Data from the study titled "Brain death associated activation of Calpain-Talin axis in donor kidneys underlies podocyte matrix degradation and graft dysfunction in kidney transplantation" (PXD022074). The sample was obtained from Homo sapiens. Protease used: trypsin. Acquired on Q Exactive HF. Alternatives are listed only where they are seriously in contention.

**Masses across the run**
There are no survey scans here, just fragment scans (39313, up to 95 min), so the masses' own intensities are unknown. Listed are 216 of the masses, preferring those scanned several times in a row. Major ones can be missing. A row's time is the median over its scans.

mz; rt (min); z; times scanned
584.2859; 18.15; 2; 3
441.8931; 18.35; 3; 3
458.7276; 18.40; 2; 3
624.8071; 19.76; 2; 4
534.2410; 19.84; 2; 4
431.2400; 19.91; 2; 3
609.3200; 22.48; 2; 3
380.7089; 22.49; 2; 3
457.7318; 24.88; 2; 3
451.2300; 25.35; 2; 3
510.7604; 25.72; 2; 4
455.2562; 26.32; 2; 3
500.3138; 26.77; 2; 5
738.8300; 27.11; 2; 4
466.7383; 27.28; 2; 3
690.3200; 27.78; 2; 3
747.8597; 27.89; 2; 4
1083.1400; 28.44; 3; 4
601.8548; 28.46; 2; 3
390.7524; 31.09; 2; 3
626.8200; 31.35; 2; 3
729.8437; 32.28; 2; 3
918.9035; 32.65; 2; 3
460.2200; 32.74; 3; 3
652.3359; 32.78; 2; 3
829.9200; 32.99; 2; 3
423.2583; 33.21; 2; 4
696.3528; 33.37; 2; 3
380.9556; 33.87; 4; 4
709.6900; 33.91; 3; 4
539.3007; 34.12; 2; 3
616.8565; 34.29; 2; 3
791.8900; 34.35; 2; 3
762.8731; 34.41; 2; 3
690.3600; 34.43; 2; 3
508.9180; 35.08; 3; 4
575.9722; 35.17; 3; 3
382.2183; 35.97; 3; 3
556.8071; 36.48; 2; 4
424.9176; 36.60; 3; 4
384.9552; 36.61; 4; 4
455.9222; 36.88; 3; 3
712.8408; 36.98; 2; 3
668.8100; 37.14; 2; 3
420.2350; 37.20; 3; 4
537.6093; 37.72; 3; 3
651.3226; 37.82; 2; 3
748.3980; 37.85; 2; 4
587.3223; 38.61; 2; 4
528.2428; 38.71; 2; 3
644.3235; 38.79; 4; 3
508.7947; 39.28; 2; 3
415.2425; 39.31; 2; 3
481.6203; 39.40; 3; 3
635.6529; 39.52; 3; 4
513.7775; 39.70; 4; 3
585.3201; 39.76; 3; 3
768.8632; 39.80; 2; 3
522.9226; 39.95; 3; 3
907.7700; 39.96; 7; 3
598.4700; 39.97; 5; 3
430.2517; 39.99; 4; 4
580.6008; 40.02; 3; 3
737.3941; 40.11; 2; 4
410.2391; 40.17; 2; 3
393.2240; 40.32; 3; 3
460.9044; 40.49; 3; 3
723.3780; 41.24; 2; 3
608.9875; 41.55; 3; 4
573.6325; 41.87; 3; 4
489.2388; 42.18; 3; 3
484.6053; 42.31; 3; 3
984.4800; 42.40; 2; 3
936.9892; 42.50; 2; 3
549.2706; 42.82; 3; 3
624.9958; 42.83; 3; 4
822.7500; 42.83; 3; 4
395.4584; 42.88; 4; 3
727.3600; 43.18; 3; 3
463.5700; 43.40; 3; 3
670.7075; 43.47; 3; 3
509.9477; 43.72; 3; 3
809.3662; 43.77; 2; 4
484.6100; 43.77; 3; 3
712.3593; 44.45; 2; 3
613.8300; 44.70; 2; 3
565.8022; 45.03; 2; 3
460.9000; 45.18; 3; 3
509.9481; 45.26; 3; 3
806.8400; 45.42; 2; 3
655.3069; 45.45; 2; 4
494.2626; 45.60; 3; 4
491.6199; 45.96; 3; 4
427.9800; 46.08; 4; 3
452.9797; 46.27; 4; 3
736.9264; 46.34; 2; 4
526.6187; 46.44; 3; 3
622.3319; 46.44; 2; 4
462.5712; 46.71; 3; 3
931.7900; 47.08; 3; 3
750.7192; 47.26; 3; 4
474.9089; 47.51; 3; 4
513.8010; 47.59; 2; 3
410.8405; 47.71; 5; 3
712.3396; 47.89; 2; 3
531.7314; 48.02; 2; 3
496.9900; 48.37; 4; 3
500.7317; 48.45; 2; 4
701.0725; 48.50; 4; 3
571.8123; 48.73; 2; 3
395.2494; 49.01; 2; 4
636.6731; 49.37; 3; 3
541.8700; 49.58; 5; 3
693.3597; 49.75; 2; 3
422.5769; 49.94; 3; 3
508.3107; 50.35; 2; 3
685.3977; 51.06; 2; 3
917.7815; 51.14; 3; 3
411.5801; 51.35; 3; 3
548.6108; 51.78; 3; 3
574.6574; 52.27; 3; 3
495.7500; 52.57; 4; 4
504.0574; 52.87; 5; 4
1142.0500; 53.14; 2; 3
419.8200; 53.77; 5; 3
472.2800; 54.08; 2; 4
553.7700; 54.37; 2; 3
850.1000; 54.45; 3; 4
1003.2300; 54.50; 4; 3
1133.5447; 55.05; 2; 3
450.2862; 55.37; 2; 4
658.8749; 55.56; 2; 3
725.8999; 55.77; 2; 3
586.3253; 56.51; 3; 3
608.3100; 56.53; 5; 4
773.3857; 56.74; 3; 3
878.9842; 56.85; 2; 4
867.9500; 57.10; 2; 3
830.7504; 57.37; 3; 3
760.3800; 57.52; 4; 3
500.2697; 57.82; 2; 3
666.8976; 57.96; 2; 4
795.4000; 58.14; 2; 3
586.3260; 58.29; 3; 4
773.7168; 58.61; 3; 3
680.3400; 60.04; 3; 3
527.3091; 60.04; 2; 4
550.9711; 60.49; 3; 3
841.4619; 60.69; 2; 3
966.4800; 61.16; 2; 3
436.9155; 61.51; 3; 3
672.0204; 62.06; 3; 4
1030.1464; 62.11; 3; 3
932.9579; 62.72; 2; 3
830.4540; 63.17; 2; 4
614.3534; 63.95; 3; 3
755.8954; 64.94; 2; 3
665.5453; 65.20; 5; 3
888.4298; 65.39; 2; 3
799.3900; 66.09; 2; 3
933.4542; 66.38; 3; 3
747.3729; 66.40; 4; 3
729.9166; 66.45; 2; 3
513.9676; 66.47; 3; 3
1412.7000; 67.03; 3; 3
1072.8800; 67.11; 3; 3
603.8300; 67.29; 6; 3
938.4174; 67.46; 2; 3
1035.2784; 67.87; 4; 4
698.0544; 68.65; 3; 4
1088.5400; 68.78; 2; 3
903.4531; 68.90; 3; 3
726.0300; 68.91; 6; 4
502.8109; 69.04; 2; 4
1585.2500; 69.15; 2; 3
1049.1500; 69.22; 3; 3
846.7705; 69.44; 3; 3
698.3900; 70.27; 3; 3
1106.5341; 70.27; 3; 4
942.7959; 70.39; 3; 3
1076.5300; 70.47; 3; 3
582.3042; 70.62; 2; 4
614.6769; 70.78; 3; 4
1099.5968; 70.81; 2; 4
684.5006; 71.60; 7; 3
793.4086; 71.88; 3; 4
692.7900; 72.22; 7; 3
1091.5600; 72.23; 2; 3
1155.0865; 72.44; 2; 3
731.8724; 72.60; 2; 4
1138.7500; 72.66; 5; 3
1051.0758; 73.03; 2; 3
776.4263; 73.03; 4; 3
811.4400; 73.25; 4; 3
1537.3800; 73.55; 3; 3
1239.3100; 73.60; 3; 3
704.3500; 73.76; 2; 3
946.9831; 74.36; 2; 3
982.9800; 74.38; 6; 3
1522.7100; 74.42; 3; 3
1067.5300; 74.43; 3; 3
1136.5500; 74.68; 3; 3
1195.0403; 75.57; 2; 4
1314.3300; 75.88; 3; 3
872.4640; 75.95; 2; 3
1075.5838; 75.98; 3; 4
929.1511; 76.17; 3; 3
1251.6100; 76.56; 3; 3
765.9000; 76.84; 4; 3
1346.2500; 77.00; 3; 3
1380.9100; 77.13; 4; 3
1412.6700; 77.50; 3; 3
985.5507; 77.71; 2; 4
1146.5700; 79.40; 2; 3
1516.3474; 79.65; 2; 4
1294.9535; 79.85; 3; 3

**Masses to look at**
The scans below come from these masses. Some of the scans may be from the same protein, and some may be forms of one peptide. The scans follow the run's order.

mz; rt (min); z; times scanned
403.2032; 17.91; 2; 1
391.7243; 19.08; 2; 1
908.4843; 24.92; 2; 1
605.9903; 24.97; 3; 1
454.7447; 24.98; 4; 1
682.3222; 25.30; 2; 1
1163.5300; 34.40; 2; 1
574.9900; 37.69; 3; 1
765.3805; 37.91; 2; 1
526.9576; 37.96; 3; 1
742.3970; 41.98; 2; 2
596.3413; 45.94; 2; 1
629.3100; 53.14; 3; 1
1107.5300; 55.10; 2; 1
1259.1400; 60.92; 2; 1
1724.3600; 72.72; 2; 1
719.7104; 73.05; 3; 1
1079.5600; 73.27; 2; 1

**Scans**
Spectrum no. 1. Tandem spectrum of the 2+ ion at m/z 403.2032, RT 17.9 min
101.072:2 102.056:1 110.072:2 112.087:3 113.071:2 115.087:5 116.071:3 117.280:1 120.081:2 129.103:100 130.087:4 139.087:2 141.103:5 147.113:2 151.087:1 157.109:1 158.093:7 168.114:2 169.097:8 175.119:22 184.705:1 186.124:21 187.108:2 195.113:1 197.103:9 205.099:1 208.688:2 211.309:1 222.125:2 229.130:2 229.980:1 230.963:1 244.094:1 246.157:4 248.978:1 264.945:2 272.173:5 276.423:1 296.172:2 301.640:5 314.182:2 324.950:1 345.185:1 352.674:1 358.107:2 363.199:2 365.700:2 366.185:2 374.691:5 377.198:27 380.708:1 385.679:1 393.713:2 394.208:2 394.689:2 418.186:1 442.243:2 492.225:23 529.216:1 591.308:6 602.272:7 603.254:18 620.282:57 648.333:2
Annotated peaks:
175.12 → y1 +R
246.16 → y2 +A
377.20 → y3 +M
492.23 → y4 +D
620.28 → y5 +Q
374.69 → y6++ +K
186.12 → b2 +GK
314.18 → b3 +Q
157.11 → y1-H2O
158.09 → y1-NH3
229.13 → y2-NH3
602.27 → y5-H2O
603.25 → y5-NH3
301.64 → y5-H2O++
366.19 → y6-NH3++
168.11 → b2-H2O
169.10 → b2-NH3
296.17 → b3-H2O
394.69 → parent-NH3++
244.09 → int. QD
101.07 → Q immonium
112.09 → R-NH3 immonium
Peptide matches:
1. GKQDMAR: 99%
From: Keratin, type II cytoskeletal 7 (KRT7, P08729) (or a close relative)

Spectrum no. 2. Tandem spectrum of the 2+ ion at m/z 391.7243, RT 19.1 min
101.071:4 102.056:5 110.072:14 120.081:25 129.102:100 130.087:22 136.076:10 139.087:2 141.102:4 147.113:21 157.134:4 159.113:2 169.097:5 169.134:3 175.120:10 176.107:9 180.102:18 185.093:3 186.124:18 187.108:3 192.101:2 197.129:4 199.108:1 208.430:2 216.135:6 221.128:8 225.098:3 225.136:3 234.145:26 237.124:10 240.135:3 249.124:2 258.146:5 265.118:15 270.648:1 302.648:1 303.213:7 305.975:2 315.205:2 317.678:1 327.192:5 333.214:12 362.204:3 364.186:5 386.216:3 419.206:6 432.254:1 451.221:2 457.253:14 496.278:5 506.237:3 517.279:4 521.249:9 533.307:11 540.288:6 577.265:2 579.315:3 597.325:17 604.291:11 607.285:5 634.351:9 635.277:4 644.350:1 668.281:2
Annotated peaks:
147.11 → y1 +K
234.15 → y2 +S
333.21 → y3 +V
496.28 → y4 +Y
597.33 → y5 +T
186.12 → b2 +GK
129.10 → y1-H2O
130.09 → y1-NH3
216.14 → y2-H2O
315.21 → y3-H2O
579.32 → y5-H2O
169.10 → b2-NH3
364.19 → int. TYV
451.22 → int. TYVS
136.08 → Y immonium
Peptide matches:
1. GKTYVSK: 99%
From: 6-phosphofructo-2-kinase/fructose-2,6-bisphosphatase 2 (PFKFB2, O60825)

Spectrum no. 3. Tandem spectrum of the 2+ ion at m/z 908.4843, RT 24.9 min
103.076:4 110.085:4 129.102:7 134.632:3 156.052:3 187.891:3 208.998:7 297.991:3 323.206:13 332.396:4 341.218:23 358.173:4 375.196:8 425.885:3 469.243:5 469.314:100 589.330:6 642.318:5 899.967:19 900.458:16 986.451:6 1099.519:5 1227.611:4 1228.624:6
Annotated peaks:
375.20 → y3 +NNK
589.33 → y5 +TL
642.32 → b5
986.45 → b8 +SEQ
1099.52 → b9 +I
1227.61 → b10 +K
129.10 → y1-H2O
358.17 → y3-NH3
899.97 → parent-NH3++
1228.62 → b10 isotope
Peptide matches:
1. VRQEESEQIKTLNNK: 90%
From: Keratin, type II cytoskeletal 7 (KRT7, P08729) (or a close relative)

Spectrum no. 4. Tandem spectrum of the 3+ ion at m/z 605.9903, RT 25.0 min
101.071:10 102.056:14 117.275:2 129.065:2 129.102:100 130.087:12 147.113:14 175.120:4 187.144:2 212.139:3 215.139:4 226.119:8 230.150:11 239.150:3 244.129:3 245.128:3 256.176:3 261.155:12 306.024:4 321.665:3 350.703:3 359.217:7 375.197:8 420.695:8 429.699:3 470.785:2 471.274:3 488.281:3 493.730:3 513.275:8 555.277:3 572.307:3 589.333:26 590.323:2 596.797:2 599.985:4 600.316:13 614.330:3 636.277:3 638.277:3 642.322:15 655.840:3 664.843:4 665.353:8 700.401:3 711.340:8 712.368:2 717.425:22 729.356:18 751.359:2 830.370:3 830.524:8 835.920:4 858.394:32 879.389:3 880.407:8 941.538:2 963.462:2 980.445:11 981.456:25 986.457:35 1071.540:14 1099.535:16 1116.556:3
Same neutral mass as scan 3, in a different charge state and at about the same time. Recurring here: that scan's b5, b8, b9, y3 and y5.
Annotated peaks:
147.11 → y1 +K
261.16 → y2 +N
375.20 → y3 +N
488.28 → y4 +L
589.33 → y5 +T
717.43 → y6 +K
359.22 → y6++
830.52 → y7 +I
256.18 → b2 +VR
513.28 → b4 +QE
642.32 → b5 +E
321.67 → b5++
729.36 → b6 +S
858.39 → b7 +E
429.70 → b7++
986.46 → b8 +Q
493.73 → b8++
1099.54 → b9 +I
614.33 → b10++ +K
664.84 → b11++ +T
129.10 → y1-H2O
130.09 → y1-NH3
244.13 → y2-NH3
572.31 → y5-NH3
700.40 → y6-NH3
350.70 → y6-NH3++
941.54 → y8-NH3
470.79 → y8-H2O++
471.27 → y8-NH3++
239.15 → b2-NH3
711.34 → b6-H2O
420.70 → b7-H2O++
655.84 → b11-H2O++
712.37 → b12-H2O++
1071.54 → a9
599.99 → parent-H2O+++
600.32 → parent-NH3+++
187.14 → int. TL-CO
212.14 → int. KT-H2O
215.14 → int. TL
230.15 → int. KT
101.07 → Q immonium
102.06 → E immonium
Peptide matches:
1. VRQEESEQIKTLNNK: 99%
From: Keratin, type II cytoskeletal 7 (KRT7, P08729) (or a close relative)

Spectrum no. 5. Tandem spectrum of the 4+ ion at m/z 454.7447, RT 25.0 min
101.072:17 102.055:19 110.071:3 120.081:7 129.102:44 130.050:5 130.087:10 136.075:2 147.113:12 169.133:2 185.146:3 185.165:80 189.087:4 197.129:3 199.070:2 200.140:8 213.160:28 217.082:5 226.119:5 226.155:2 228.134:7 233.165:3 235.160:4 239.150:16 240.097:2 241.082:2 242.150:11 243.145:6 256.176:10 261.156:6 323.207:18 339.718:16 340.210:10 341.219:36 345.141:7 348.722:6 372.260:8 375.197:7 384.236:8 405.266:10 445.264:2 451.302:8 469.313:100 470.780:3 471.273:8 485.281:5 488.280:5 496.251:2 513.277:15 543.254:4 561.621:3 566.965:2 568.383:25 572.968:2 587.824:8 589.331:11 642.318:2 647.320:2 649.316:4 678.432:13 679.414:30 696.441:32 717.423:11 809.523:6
Same neutral mass as scan 4, at another charge and at about the same time. The peaks in common include that scan's b4, b5, y1, y2, y3, y4, y5 and y6.
Annotated peaks:
147.11 → y1 +K
261.16 → y2 +N
375.20 → y3 +N
488.28 → y4 +L
589.33 → y5 +T
717.42 → y6 +K
587.82 → y10++
572.97 → y14+++
256.18 → b2 +VR
384.24 → b3 +Q
513.28 → b4 +E
642.32 → b5 +E
129.10 → y1-H2O
130.09 → y1-NH3
243.15 → y2-H2O
470.78 → y8-H2O++
471.27 → y8-NH3++
239.15 → b2-NH3
120.08 → b2-NH3++
496.25 → b4-NH3
485.28 → a4
101.07 → Q immonium
102.06 → E immonium
Peptide matches:
1. VRQEESEQIKTLNNK: 99%
From: Keratin, type II cytoskeletal 7 (KRT7, P08729) (or a close relative)
Probable co-eluting peptide: VIQVPPKK, 2+, precursor 454.80. Ions: b2 213.16, b3 341.22, y3 372.26, y4 469.31, y5 568.38, y6 696.44, y7 809.52

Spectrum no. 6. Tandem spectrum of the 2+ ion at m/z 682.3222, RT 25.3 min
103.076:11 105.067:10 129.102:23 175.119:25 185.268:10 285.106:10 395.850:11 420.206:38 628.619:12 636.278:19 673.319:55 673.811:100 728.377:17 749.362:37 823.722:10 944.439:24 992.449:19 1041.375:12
Annotated peaks:
175.12 → y1 +R
420.21 → y3 +MN
636.28 → y5 +SE
749.36 → y6 +I
992.45 → y8 +NE
728.38 → b6
944.44 → b8 +SE
673.32 → parent-H2O++
673.81 → parent-NH3++
Peptide matches:
1. NTRNEISEMNR: 99%
From: Keratin, type II cytoskeletal 7 (KRT7, P08729) (or a close relative)

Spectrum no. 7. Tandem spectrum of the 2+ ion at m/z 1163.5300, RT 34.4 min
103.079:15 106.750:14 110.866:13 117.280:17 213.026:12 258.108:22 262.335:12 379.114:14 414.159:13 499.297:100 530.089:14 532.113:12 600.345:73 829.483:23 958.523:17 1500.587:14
Annotated peaks:
499.30 → y4
600.35 → y5 +T
829.48 → y7 +TK
958.52 → y8 +E
258.11 → b3 +[Acetyl]-SGA
414.16 → b5-H2O
Peptide matches:
1. [Acetyl]-SGASSSEQNNNSYETKTPNLR: 90%
From: 6-phosphofructo-2-kinase/fructose-2,6-bisphosphatase 2 (PFKFB2, O60825)

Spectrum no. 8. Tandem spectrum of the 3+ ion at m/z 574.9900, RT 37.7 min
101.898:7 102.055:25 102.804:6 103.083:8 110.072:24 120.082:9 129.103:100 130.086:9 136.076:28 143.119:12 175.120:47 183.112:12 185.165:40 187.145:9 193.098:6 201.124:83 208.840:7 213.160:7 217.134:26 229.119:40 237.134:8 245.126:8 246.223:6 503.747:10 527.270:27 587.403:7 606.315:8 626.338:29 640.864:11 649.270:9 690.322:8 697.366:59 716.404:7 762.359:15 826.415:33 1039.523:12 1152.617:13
Annotated peaks:
175.12 → y1 +R
527.27 → y4 +NTH
626.34 → y5 +V
697.37 → y6 +A
826.42 → y7 +E
1039.52 → y9 +NV
1152.62 → y10 +L
640.86 → y11++ +K
229.12 → b2 +VE
201.12 → a2
102.06 → E immonium
110.07 → H immonium
Peptide matches:
1. VETIKLNVEAVNTHR: 99%
From: 6-phosphofructo-2-kinase/fructose-2,6-bisphosphatase 2 (PFKFB2, O60825)

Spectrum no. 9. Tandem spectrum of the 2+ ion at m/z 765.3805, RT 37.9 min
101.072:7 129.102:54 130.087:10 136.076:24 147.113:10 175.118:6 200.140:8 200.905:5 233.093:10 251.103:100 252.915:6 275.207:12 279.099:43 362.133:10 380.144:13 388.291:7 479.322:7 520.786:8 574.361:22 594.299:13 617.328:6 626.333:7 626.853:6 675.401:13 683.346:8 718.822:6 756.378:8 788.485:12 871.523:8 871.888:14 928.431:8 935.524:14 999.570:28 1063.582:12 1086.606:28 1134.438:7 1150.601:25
Annotated peaks:
147.11 → y1 +K
275.21 → y2 +K
388.29 → y3 +L
574.36 → y5 +GE
675.40 → y6 +T
788.49 → y7 +L
935.52 → y8 +M[Oxidation]
1063.58 → y10 +GA
1150.60 → y11 +S
626.33 → y12++ +T
279.10 → b2 +DY
380.14 → b3 +T
129.10 → y1-H2O
130.09 → y1-NH3
871.52 → y8-CH4SO
1086.61 → y11-CH4SO
617.33 → y12-H2O++
362.13 → b3-H2O
251.10 → a2
756.38 → parent-H2O++
136.08 → Y immonium
Peptide matches:
1. DYTSGAM[Oxidation]LTGELKK: 99%
From: Tryptophan--tRNA ligase, cytoplasmic (WARS1, P23381)

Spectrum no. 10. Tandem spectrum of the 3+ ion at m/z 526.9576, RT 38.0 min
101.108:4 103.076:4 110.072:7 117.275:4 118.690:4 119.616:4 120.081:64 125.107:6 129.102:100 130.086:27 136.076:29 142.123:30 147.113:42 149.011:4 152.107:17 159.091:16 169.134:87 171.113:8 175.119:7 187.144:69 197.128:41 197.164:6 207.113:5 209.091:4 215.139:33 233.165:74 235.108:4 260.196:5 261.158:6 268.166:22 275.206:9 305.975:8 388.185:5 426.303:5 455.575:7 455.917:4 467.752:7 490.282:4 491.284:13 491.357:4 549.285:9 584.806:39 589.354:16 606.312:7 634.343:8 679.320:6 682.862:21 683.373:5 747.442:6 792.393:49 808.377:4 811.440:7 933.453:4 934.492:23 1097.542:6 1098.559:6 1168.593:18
Annotated peaks:
147.11 → y1 +K
260.20 → y2 +I
490.28 → y4 +ET
589.35 → y5 +V
934.49 → y8 +GC[Carbamidomethyl]K
467.75 → y8++
549.29 → y9++ +Y
1168.59 → y10 +A
584.81 → y10++
634.34 → y11++ +V
682.86 → y12++ +P
455.58 → y12+++
215.14 → b2 +LT
129.10 → y1-H2O
130.09 → y1-NH3
197.13 → b2-H2O
187.14 → a2
268.17 → int. PVA
101.11 → K immonium
136.08 → Y immonium
Peptide matches:
1. LTPVAYGC[Carbamidomethyl]KVETIK: 99%
From: 6-phosphofructo-2-kinase/fructose-2,6-bisphosphatase 2 (PFKFB2, O60825)

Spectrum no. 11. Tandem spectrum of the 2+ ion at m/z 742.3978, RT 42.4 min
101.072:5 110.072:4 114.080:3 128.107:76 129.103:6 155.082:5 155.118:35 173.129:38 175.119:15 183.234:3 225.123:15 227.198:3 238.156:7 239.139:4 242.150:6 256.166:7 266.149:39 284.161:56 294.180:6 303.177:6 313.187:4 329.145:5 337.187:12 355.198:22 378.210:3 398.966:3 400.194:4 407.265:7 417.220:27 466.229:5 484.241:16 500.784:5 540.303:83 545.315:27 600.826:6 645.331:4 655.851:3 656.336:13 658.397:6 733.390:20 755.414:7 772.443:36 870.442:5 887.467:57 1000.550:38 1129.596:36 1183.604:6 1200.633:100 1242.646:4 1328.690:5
Annotated peaks:
175.12 → y1 +R
303.18 → y2 +Q
417.22 → y3 +N
545.32 → y4 +K
658.40 → y5 +I
772.44 → y6 +N
887.47 → y7 +D
1000.55 → y8 +I
500.78 → y8++
1129.60 → y9 +E
1200.63 → y10 +A
600.83 → y10++
1328.69 → y11 +Q
284.16 → b2 +[Acetyl]-LQ
355.20 → b3 +A
484.24 → b4 +E
400.19 → y3-NH3
755.41 → y6-NH3
378.21 → y6-NH3++
870.44 → y7-NH3
1183.60 → y10-NH3
656.34 → y11-NH3++
266.15 → b2-H2O
337.19 → b3-H2O
466.23 → b4-H2O
128.11 → a1
256.17 → a2
733.39 → parent-H2O++
329.15 → int. QAE
101.07 → Q immonium
Peptide matches:
1. [Acetyl]-LQAEIDNIKNQR: 85%
From: Keratin, type II cytoskeletal 7 (KRT7, P08729) (or a close relative)

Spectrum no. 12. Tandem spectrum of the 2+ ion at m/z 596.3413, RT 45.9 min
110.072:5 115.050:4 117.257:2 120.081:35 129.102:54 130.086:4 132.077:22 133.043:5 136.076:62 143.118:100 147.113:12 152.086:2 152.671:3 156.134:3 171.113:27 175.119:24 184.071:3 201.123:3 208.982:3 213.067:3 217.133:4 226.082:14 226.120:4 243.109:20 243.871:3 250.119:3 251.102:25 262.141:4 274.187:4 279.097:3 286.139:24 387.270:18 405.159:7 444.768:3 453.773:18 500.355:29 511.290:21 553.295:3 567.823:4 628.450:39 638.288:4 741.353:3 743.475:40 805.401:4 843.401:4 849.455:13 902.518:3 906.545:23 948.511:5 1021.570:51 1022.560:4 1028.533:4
Annotated peaks:
175.12 → y1 +R
274.19 → y2 +V
387.27 → y3 +I
500.36 → y4 +L
628.45 → y5 +K
743.48 → y6 +D
906.55 → y7 +Y
453.77 → y7++
1021.57 → y8 +D
511.29 → y8++
567.82 → y9++ +I
171.11 → b2 +GI
286.14 → b3 +D
805.40 → b7
444.77 → y7-H2O++
143.12 → a2
251.10 → int. DY-CO
279.10 → int. DY
136.08 → Y immonium
Peptide matches:
1. GIDYDKLIVR: 99%
From: Tryptophan--tRNA ligase, cytoplasmic (WARS1, P23381)

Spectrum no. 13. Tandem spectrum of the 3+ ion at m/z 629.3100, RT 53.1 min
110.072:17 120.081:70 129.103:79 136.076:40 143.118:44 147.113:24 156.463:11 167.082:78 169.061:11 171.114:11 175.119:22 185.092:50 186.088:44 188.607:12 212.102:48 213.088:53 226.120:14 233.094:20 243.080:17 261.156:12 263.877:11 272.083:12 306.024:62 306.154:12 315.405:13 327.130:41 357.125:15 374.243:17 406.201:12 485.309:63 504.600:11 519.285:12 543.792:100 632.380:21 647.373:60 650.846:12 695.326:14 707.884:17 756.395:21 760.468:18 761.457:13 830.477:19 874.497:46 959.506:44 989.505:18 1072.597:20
Annotated peaks:
147.11 → y1 +K
485.31 → y4 +PQI
632.38 → y5 +F
760.47 → y6 +K
650.85 → y10++
707.88 → y11++ +N
756.40 → y12++ +P
504.60 → y12+++
129.10 → y1-H2O
243.08 → b2-H2O
357.13 → b3-H2O
233.09 → a2
120.08 → F immonium
136.08 → Y immonium
Peptide matches:
1. EMNPNYTEFKFPQIK: 98%
From: Glycogen synthase kinase-3 beta (GSK3B, P49841) (or a close relative)

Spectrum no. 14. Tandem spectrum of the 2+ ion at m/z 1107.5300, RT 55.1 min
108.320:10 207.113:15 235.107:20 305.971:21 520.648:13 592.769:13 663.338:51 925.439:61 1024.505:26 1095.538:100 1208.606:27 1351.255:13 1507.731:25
Annotated peaks:
663.34 → y6
925.44 → y8 +FD
1024.51 → y9 +V
1095.54 → y10 +A
1208.61 → y11 +I
1507.73 → y14 +NGQ
235.11 → b2 +AY
207.11 → a2
Peptide matches:
1. AYLTEENGQIAVFDATNTTR: 90%
From: 6-phosphofructo-2-kinase/fructose-2,6-bisphosphatase 2 (PFKFB2, O60825)

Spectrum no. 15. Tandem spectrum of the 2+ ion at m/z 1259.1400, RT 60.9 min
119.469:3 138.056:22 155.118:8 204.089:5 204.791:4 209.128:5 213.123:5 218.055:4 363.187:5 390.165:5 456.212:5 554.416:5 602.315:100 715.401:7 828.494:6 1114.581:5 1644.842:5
Annotated peaks:
602.32 → y5
715.40 → y6 +L
Peptide matches:
1. GEM[Oxidation]GLGAVPGRQAAFREGLEQAVR at M+2: 20%
2. GEM[Oxidation]GLGAVPGRQ[Deamidated]AAFREGLEQAVR at M+1: 10%
3. GEM[Oxidation]GLGAVPGRQAAFREGLEQ[Deamidated]AVR at M+1: 10%
Deamidation and a 13C precursor both add about 1 Da.
From: Putative hydroxypyruvate isomerase (HYI, Q5T013), if the peptide is right

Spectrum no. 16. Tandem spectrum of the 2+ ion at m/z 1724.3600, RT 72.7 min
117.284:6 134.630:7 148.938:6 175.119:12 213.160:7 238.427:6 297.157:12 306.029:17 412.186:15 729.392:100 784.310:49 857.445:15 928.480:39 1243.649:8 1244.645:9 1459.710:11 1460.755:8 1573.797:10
Annotated peaks:
175.12 → y1 +R
729.39 → y6
857.45 → y7 +Q
928.48 → y8 +A
1243.65 → y11 +TTL
1459.71 → y13 +SE
213.16 → b2 +VL
297.16 → int. PAQ
1244.65 → y11 isotope
Peptide matches:
1. VLLPAQDQEDPEEFYVLSETTLAQPQSLER at M+2: 55%
From: UBX domain-containing protein 6 (UBXN6, Q9BZV1), if the peptide is right

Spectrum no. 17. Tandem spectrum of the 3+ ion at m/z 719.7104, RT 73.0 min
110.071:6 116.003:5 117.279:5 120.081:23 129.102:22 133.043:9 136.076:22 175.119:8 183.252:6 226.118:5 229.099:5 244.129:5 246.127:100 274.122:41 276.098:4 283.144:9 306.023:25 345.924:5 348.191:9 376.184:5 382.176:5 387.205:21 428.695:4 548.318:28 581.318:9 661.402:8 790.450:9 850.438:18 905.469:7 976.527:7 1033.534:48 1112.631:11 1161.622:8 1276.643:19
Annotated peaks:
175.12 → y1 +R
548.32 → y4 +PYL
661.40 → y5 +L
790.45 → y6 +E
905.47 → y7 +D
1033.53 → y9 +GA
1161.62 → y10 +K
581.32 → y10++
1276.64 → y11 +D
850.44 → y14++ +YFL
274.12 → b2 +C[Carbamidomethyl]L
387.21 → b3 +L
133.04 → a1
246.13 → a2
244.13 → int. DK
348.19 → int. LAY
376.18 → int. FLD
382.18 → int. AYF
120.08 → F immonium
136.08 → Y immonium
Peptide matches:
1. C[Carbamidomethyl]LLAYFLDKGADELPYLR: 99%
From: 6-phosphofructo-2-kinase/fructose-2,6-bisphosphatase 2 (PFKFB2, O60825)

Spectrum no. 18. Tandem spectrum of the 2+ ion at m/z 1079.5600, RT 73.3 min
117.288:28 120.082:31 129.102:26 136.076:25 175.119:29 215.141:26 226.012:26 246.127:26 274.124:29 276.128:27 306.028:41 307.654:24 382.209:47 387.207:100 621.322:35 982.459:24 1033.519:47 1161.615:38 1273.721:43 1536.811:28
Annotated peaks:
175.12 → y1 +R
1161.62 → y10
1536.81 → y13 +FLD
274.12 → b2 +C[Carbamidomethyl]L
387.21 → b3 +L
246.13 → a2
120.08 → F immonium
136.08 → Y immonium
Peptide matches:
1. C[Carbamidomethyl]LLAYFLDKGADELPYLR at M+1: 90%
From: 6-phosphofructo-2-kinase/fructose-2,6-bisphosphatase 2 (PFKFB2, O60825)

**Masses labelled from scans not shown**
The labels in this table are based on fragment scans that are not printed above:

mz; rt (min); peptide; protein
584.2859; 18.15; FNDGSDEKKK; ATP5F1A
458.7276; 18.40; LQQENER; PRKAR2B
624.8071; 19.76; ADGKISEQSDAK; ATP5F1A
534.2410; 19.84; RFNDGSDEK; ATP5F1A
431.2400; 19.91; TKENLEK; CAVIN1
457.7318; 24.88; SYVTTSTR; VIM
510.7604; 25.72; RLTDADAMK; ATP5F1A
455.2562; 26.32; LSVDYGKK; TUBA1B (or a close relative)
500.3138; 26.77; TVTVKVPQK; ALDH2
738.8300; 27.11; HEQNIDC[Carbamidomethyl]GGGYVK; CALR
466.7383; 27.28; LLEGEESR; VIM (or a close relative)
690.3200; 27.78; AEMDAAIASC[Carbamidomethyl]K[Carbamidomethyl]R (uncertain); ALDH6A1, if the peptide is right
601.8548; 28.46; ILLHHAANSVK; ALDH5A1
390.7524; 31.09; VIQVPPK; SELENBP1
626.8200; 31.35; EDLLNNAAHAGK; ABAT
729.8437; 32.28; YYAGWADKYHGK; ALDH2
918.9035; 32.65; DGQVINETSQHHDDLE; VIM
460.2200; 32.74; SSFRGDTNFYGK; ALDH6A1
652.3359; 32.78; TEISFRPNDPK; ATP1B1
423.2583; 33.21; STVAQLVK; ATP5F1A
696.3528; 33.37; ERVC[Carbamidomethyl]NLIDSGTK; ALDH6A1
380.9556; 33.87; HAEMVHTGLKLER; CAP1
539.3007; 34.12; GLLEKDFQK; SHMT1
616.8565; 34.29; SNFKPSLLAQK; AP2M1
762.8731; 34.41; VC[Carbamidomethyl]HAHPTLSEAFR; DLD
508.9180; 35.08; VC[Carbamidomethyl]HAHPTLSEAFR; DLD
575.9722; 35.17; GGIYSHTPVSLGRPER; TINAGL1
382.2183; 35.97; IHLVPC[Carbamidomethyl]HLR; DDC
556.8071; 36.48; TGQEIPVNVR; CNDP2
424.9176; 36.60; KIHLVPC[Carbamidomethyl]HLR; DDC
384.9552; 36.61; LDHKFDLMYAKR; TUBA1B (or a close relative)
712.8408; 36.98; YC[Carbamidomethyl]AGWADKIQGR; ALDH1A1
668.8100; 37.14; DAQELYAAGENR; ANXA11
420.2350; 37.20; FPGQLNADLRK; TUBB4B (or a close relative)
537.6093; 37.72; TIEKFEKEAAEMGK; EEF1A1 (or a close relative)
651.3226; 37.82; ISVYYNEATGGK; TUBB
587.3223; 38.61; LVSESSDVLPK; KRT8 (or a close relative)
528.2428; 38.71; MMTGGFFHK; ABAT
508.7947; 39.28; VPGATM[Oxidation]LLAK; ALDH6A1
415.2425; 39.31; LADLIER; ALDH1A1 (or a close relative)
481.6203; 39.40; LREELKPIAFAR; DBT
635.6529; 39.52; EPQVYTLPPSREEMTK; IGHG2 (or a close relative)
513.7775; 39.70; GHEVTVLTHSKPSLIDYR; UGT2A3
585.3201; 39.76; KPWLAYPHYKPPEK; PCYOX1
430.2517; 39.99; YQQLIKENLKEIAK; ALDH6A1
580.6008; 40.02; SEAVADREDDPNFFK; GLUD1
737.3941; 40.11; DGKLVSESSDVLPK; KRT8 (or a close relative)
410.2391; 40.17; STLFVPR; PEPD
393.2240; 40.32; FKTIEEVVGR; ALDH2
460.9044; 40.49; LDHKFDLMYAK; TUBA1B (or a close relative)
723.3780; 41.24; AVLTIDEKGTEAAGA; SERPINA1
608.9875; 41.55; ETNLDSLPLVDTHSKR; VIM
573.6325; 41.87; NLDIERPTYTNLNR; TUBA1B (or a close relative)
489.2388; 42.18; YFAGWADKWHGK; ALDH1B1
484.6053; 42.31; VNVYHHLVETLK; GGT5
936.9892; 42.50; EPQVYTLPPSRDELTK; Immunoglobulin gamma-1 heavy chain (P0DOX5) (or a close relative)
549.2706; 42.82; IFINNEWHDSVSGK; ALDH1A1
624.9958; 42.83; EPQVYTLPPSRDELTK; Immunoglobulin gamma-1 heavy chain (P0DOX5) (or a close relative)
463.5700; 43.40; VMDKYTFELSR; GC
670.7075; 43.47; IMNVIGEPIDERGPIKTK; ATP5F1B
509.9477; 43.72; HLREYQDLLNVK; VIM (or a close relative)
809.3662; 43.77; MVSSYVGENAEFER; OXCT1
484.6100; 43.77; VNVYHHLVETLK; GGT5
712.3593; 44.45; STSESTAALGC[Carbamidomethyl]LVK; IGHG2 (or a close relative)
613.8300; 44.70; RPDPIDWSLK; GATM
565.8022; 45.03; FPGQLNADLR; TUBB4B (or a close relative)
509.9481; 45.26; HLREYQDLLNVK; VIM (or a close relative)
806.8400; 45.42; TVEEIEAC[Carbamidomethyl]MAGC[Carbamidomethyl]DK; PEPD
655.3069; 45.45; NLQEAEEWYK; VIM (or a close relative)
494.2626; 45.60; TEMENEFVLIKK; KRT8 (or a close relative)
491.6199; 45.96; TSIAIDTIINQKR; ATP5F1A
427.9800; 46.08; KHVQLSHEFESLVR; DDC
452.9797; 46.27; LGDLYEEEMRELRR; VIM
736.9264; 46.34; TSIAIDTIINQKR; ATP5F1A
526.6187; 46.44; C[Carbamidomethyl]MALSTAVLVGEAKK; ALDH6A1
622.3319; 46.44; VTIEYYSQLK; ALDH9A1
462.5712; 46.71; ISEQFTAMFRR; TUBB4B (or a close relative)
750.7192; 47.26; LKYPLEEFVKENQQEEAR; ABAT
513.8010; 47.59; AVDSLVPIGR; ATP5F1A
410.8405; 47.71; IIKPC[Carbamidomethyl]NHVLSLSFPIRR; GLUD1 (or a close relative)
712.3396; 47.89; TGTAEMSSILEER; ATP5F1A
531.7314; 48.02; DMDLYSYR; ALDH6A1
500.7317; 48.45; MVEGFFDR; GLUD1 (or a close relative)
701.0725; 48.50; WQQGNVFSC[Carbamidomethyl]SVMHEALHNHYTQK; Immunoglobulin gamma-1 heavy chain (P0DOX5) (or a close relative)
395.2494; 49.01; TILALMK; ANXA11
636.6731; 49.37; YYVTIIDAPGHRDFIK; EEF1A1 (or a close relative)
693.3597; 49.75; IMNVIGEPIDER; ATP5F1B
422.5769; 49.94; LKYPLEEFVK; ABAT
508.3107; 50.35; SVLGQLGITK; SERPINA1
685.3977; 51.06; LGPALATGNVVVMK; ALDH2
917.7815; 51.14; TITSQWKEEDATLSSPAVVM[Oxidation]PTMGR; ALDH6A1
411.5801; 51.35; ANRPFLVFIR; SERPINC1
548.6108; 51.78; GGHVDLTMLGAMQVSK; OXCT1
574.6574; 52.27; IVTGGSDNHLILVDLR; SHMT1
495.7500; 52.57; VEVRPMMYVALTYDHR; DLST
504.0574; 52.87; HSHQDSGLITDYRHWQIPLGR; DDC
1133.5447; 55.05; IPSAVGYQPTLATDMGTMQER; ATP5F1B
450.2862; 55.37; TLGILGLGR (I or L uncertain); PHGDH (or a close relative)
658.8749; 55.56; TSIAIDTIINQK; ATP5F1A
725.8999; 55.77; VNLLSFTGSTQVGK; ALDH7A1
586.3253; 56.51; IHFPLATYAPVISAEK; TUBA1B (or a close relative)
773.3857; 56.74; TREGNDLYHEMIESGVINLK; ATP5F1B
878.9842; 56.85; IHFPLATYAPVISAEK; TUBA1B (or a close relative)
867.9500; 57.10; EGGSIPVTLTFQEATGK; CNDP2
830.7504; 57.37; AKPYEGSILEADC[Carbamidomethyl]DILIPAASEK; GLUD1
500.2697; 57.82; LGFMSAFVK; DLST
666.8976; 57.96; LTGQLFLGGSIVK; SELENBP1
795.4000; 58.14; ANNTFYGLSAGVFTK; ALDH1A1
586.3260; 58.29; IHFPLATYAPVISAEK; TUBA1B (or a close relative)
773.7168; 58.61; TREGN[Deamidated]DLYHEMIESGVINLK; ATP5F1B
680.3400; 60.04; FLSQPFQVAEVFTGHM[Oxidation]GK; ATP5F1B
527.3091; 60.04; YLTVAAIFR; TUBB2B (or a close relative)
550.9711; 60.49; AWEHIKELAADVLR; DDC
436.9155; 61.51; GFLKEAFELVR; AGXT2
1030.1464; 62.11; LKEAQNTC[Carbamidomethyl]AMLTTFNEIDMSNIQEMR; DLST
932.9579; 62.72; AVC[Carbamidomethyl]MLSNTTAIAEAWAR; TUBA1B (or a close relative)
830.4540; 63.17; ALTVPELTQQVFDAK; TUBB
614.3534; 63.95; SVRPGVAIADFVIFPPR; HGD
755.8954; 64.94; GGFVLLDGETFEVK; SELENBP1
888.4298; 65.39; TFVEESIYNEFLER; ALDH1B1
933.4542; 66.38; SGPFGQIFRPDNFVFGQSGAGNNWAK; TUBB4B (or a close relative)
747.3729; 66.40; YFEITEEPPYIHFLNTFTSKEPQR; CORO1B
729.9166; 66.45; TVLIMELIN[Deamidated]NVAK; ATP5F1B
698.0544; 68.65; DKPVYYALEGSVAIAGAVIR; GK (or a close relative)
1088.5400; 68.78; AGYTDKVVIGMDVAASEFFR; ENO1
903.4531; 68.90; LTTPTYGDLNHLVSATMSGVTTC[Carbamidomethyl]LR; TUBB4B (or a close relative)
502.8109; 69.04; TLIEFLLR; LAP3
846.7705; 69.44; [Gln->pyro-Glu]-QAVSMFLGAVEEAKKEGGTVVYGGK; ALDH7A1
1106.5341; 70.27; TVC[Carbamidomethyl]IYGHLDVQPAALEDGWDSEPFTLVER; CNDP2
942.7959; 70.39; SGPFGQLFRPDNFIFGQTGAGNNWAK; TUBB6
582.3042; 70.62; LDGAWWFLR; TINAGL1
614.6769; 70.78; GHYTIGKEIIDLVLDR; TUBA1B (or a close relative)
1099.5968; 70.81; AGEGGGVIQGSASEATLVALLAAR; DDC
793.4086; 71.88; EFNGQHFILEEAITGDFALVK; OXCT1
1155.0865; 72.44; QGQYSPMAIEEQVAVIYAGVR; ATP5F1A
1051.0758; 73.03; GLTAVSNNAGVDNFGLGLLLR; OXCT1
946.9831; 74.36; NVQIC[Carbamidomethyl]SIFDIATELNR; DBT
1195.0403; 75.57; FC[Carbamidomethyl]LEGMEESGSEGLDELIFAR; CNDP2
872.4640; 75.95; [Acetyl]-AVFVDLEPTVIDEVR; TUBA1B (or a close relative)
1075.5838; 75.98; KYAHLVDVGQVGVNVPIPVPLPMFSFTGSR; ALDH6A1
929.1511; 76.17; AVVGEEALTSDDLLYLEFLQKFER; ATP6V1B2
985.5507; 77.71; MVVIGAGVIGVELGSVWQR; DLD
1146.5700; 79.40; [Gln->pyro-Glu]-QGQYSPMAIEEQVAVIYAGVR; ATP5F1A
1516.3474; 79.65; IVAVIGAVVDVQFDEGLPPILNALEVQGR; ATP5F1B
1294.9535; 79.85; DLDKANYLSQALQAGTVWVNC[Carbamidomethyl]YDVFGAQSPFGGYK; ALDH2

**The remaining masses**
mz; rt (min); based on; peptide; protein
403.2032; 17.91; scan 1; GKQDMAR; KRT7 (or a close relative)
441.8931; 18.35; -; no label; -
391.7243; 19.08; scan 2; GKTYVSK; PFKFB2
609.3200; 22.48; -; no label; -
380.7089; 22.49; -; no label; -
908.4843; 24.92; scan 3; VRQEESEQIKTLNNK; KRT7 (or a close relative)
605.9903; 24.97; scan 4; VRQEESEQIKTLNNK; KRT7 (or a close relative)
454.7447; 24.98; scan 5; VRQEESEQIKTLNNK; KRT7 (or a close relative)
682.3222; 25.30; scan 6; NTRNEISEMNR; KRT7 (or a close relative)
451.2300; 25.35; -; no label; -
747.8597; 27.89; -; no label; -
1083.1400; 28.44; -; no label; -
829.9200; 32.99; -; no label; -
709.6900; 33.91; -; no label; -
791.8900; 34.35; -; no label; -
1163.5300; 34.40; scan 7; [Acetyl]-SGASSSEQNNNSYETKTPNLR; PFKFB2
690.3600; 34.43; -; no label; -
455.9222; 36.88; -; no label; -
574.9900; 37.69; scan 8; VETIKLNVEAVNTHR; PFKFB2
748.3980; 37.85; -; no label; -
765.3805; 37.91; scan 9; DYTSGAM[Oxidation]LTGELKK; WARS1
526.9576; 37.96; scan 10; LTPVAYGC[Carbamidomethyl]KVETIK; PFKFB2
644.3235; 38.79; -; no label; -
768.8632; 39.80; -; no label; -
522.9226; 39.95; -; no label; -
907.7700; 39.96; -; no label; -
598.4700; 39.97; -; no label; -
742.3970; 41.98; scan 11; [Acetyl]-LQAEIDNIKNQR; KRT7 (or a close relative)
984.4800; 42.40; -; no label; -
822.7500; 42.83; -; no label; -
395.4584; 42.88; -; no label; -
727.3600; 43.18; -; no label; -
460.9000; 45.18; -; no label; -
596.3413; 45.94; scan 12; GIDYDKLIVR; WARS1
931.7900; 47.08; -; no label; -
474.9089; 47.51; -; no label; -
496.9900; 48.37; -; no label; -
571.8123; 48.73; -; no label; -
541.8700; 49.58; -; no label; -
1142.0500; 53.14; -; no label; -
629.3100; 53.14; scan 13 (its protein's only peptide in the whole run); EMNPNYTEFKFPQIK; GSK3B (or a close relative) (rests on one peptide)
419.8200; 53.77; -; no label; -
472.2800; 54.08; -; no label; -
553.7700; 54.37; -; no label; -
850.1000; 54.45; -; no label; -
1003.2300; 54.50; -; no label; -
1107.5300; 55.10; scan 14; AYLTEENGQIAVFDATNTTR; PFKFB2
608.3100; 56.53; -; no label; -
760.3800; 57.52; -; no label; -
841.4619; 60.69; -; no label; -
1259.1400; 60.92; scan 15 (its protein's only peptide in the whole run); GEM[Oxidation]GLGAVPGRQAAFREGLEQAVR at M+2 (only a guess); HYI, if the peptide is right (rests on one peptide)
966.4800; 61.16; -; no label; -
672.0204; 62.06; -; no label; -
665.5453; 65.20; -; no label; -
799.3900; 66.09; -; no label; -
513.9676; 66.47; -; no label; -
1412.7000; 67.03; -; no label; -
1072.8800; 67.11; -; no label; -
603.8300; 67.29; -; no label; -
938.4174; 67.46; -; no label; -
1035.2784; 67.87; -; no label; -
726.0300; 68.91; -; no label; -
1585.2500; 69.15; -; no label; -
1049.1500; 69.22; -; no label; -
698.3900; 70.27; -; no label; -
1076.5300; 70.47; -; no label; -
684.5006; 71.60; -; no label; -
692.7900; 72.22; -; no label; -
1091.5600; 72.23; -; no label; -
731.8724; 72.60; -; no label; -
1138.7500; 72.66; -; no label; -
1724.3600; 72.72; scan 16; VLLPAQDQEDPEEFYVLSETTLAQPQSLER at M+2 (uncertain); UBXN6, if the peptide is right
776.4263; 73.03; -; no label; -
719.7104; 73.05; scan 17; C[Carbamidomethyl]LLAYFLDKGADELPYLR; PFKFB2
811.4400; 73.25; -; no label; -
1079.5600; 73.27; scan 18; C[Carbamidomethyl]LLAYFLDKGADELPYLR at M+1; PFKFB2
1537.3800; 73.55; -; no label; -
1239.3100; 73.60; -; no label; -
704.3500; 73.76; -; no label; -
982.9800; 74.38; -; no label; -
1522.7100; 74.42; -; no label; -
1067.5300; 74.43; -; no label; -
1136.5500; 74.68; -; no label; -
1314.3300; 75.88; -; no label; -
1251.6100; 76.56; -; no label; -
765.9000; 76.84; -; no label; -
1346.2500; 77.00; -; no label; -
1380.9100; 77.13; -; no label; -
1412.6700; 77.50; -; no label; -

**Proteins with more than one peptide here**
- Scans 1, 3, 4, 5, 6 and 11: 4 peptides of Keratin, type II cytoskeletal 7 (KRT7, P08729). These scans cover residues 87-101, 303-313, 318-329 and 364-370 of its 469 residues.
- Scans 2, 7, 8, 10, 14, 17 and 18: 6 peptides of 6-phosphofructo-2-kinase/fructose-2,6-bisphosphatase 2 (PFKFB2, O60825). These scans cover residues 2-22, 50-56, 115-134, 397-414 and 423-446 of its 505 residues.
- Scans 9 and 12: 2 peptides of Tryptophan--tRNA ligase, cytoplasmic (WARS1, P23381). These scans cover residues 97-106 and 419-432 of its 471 residues.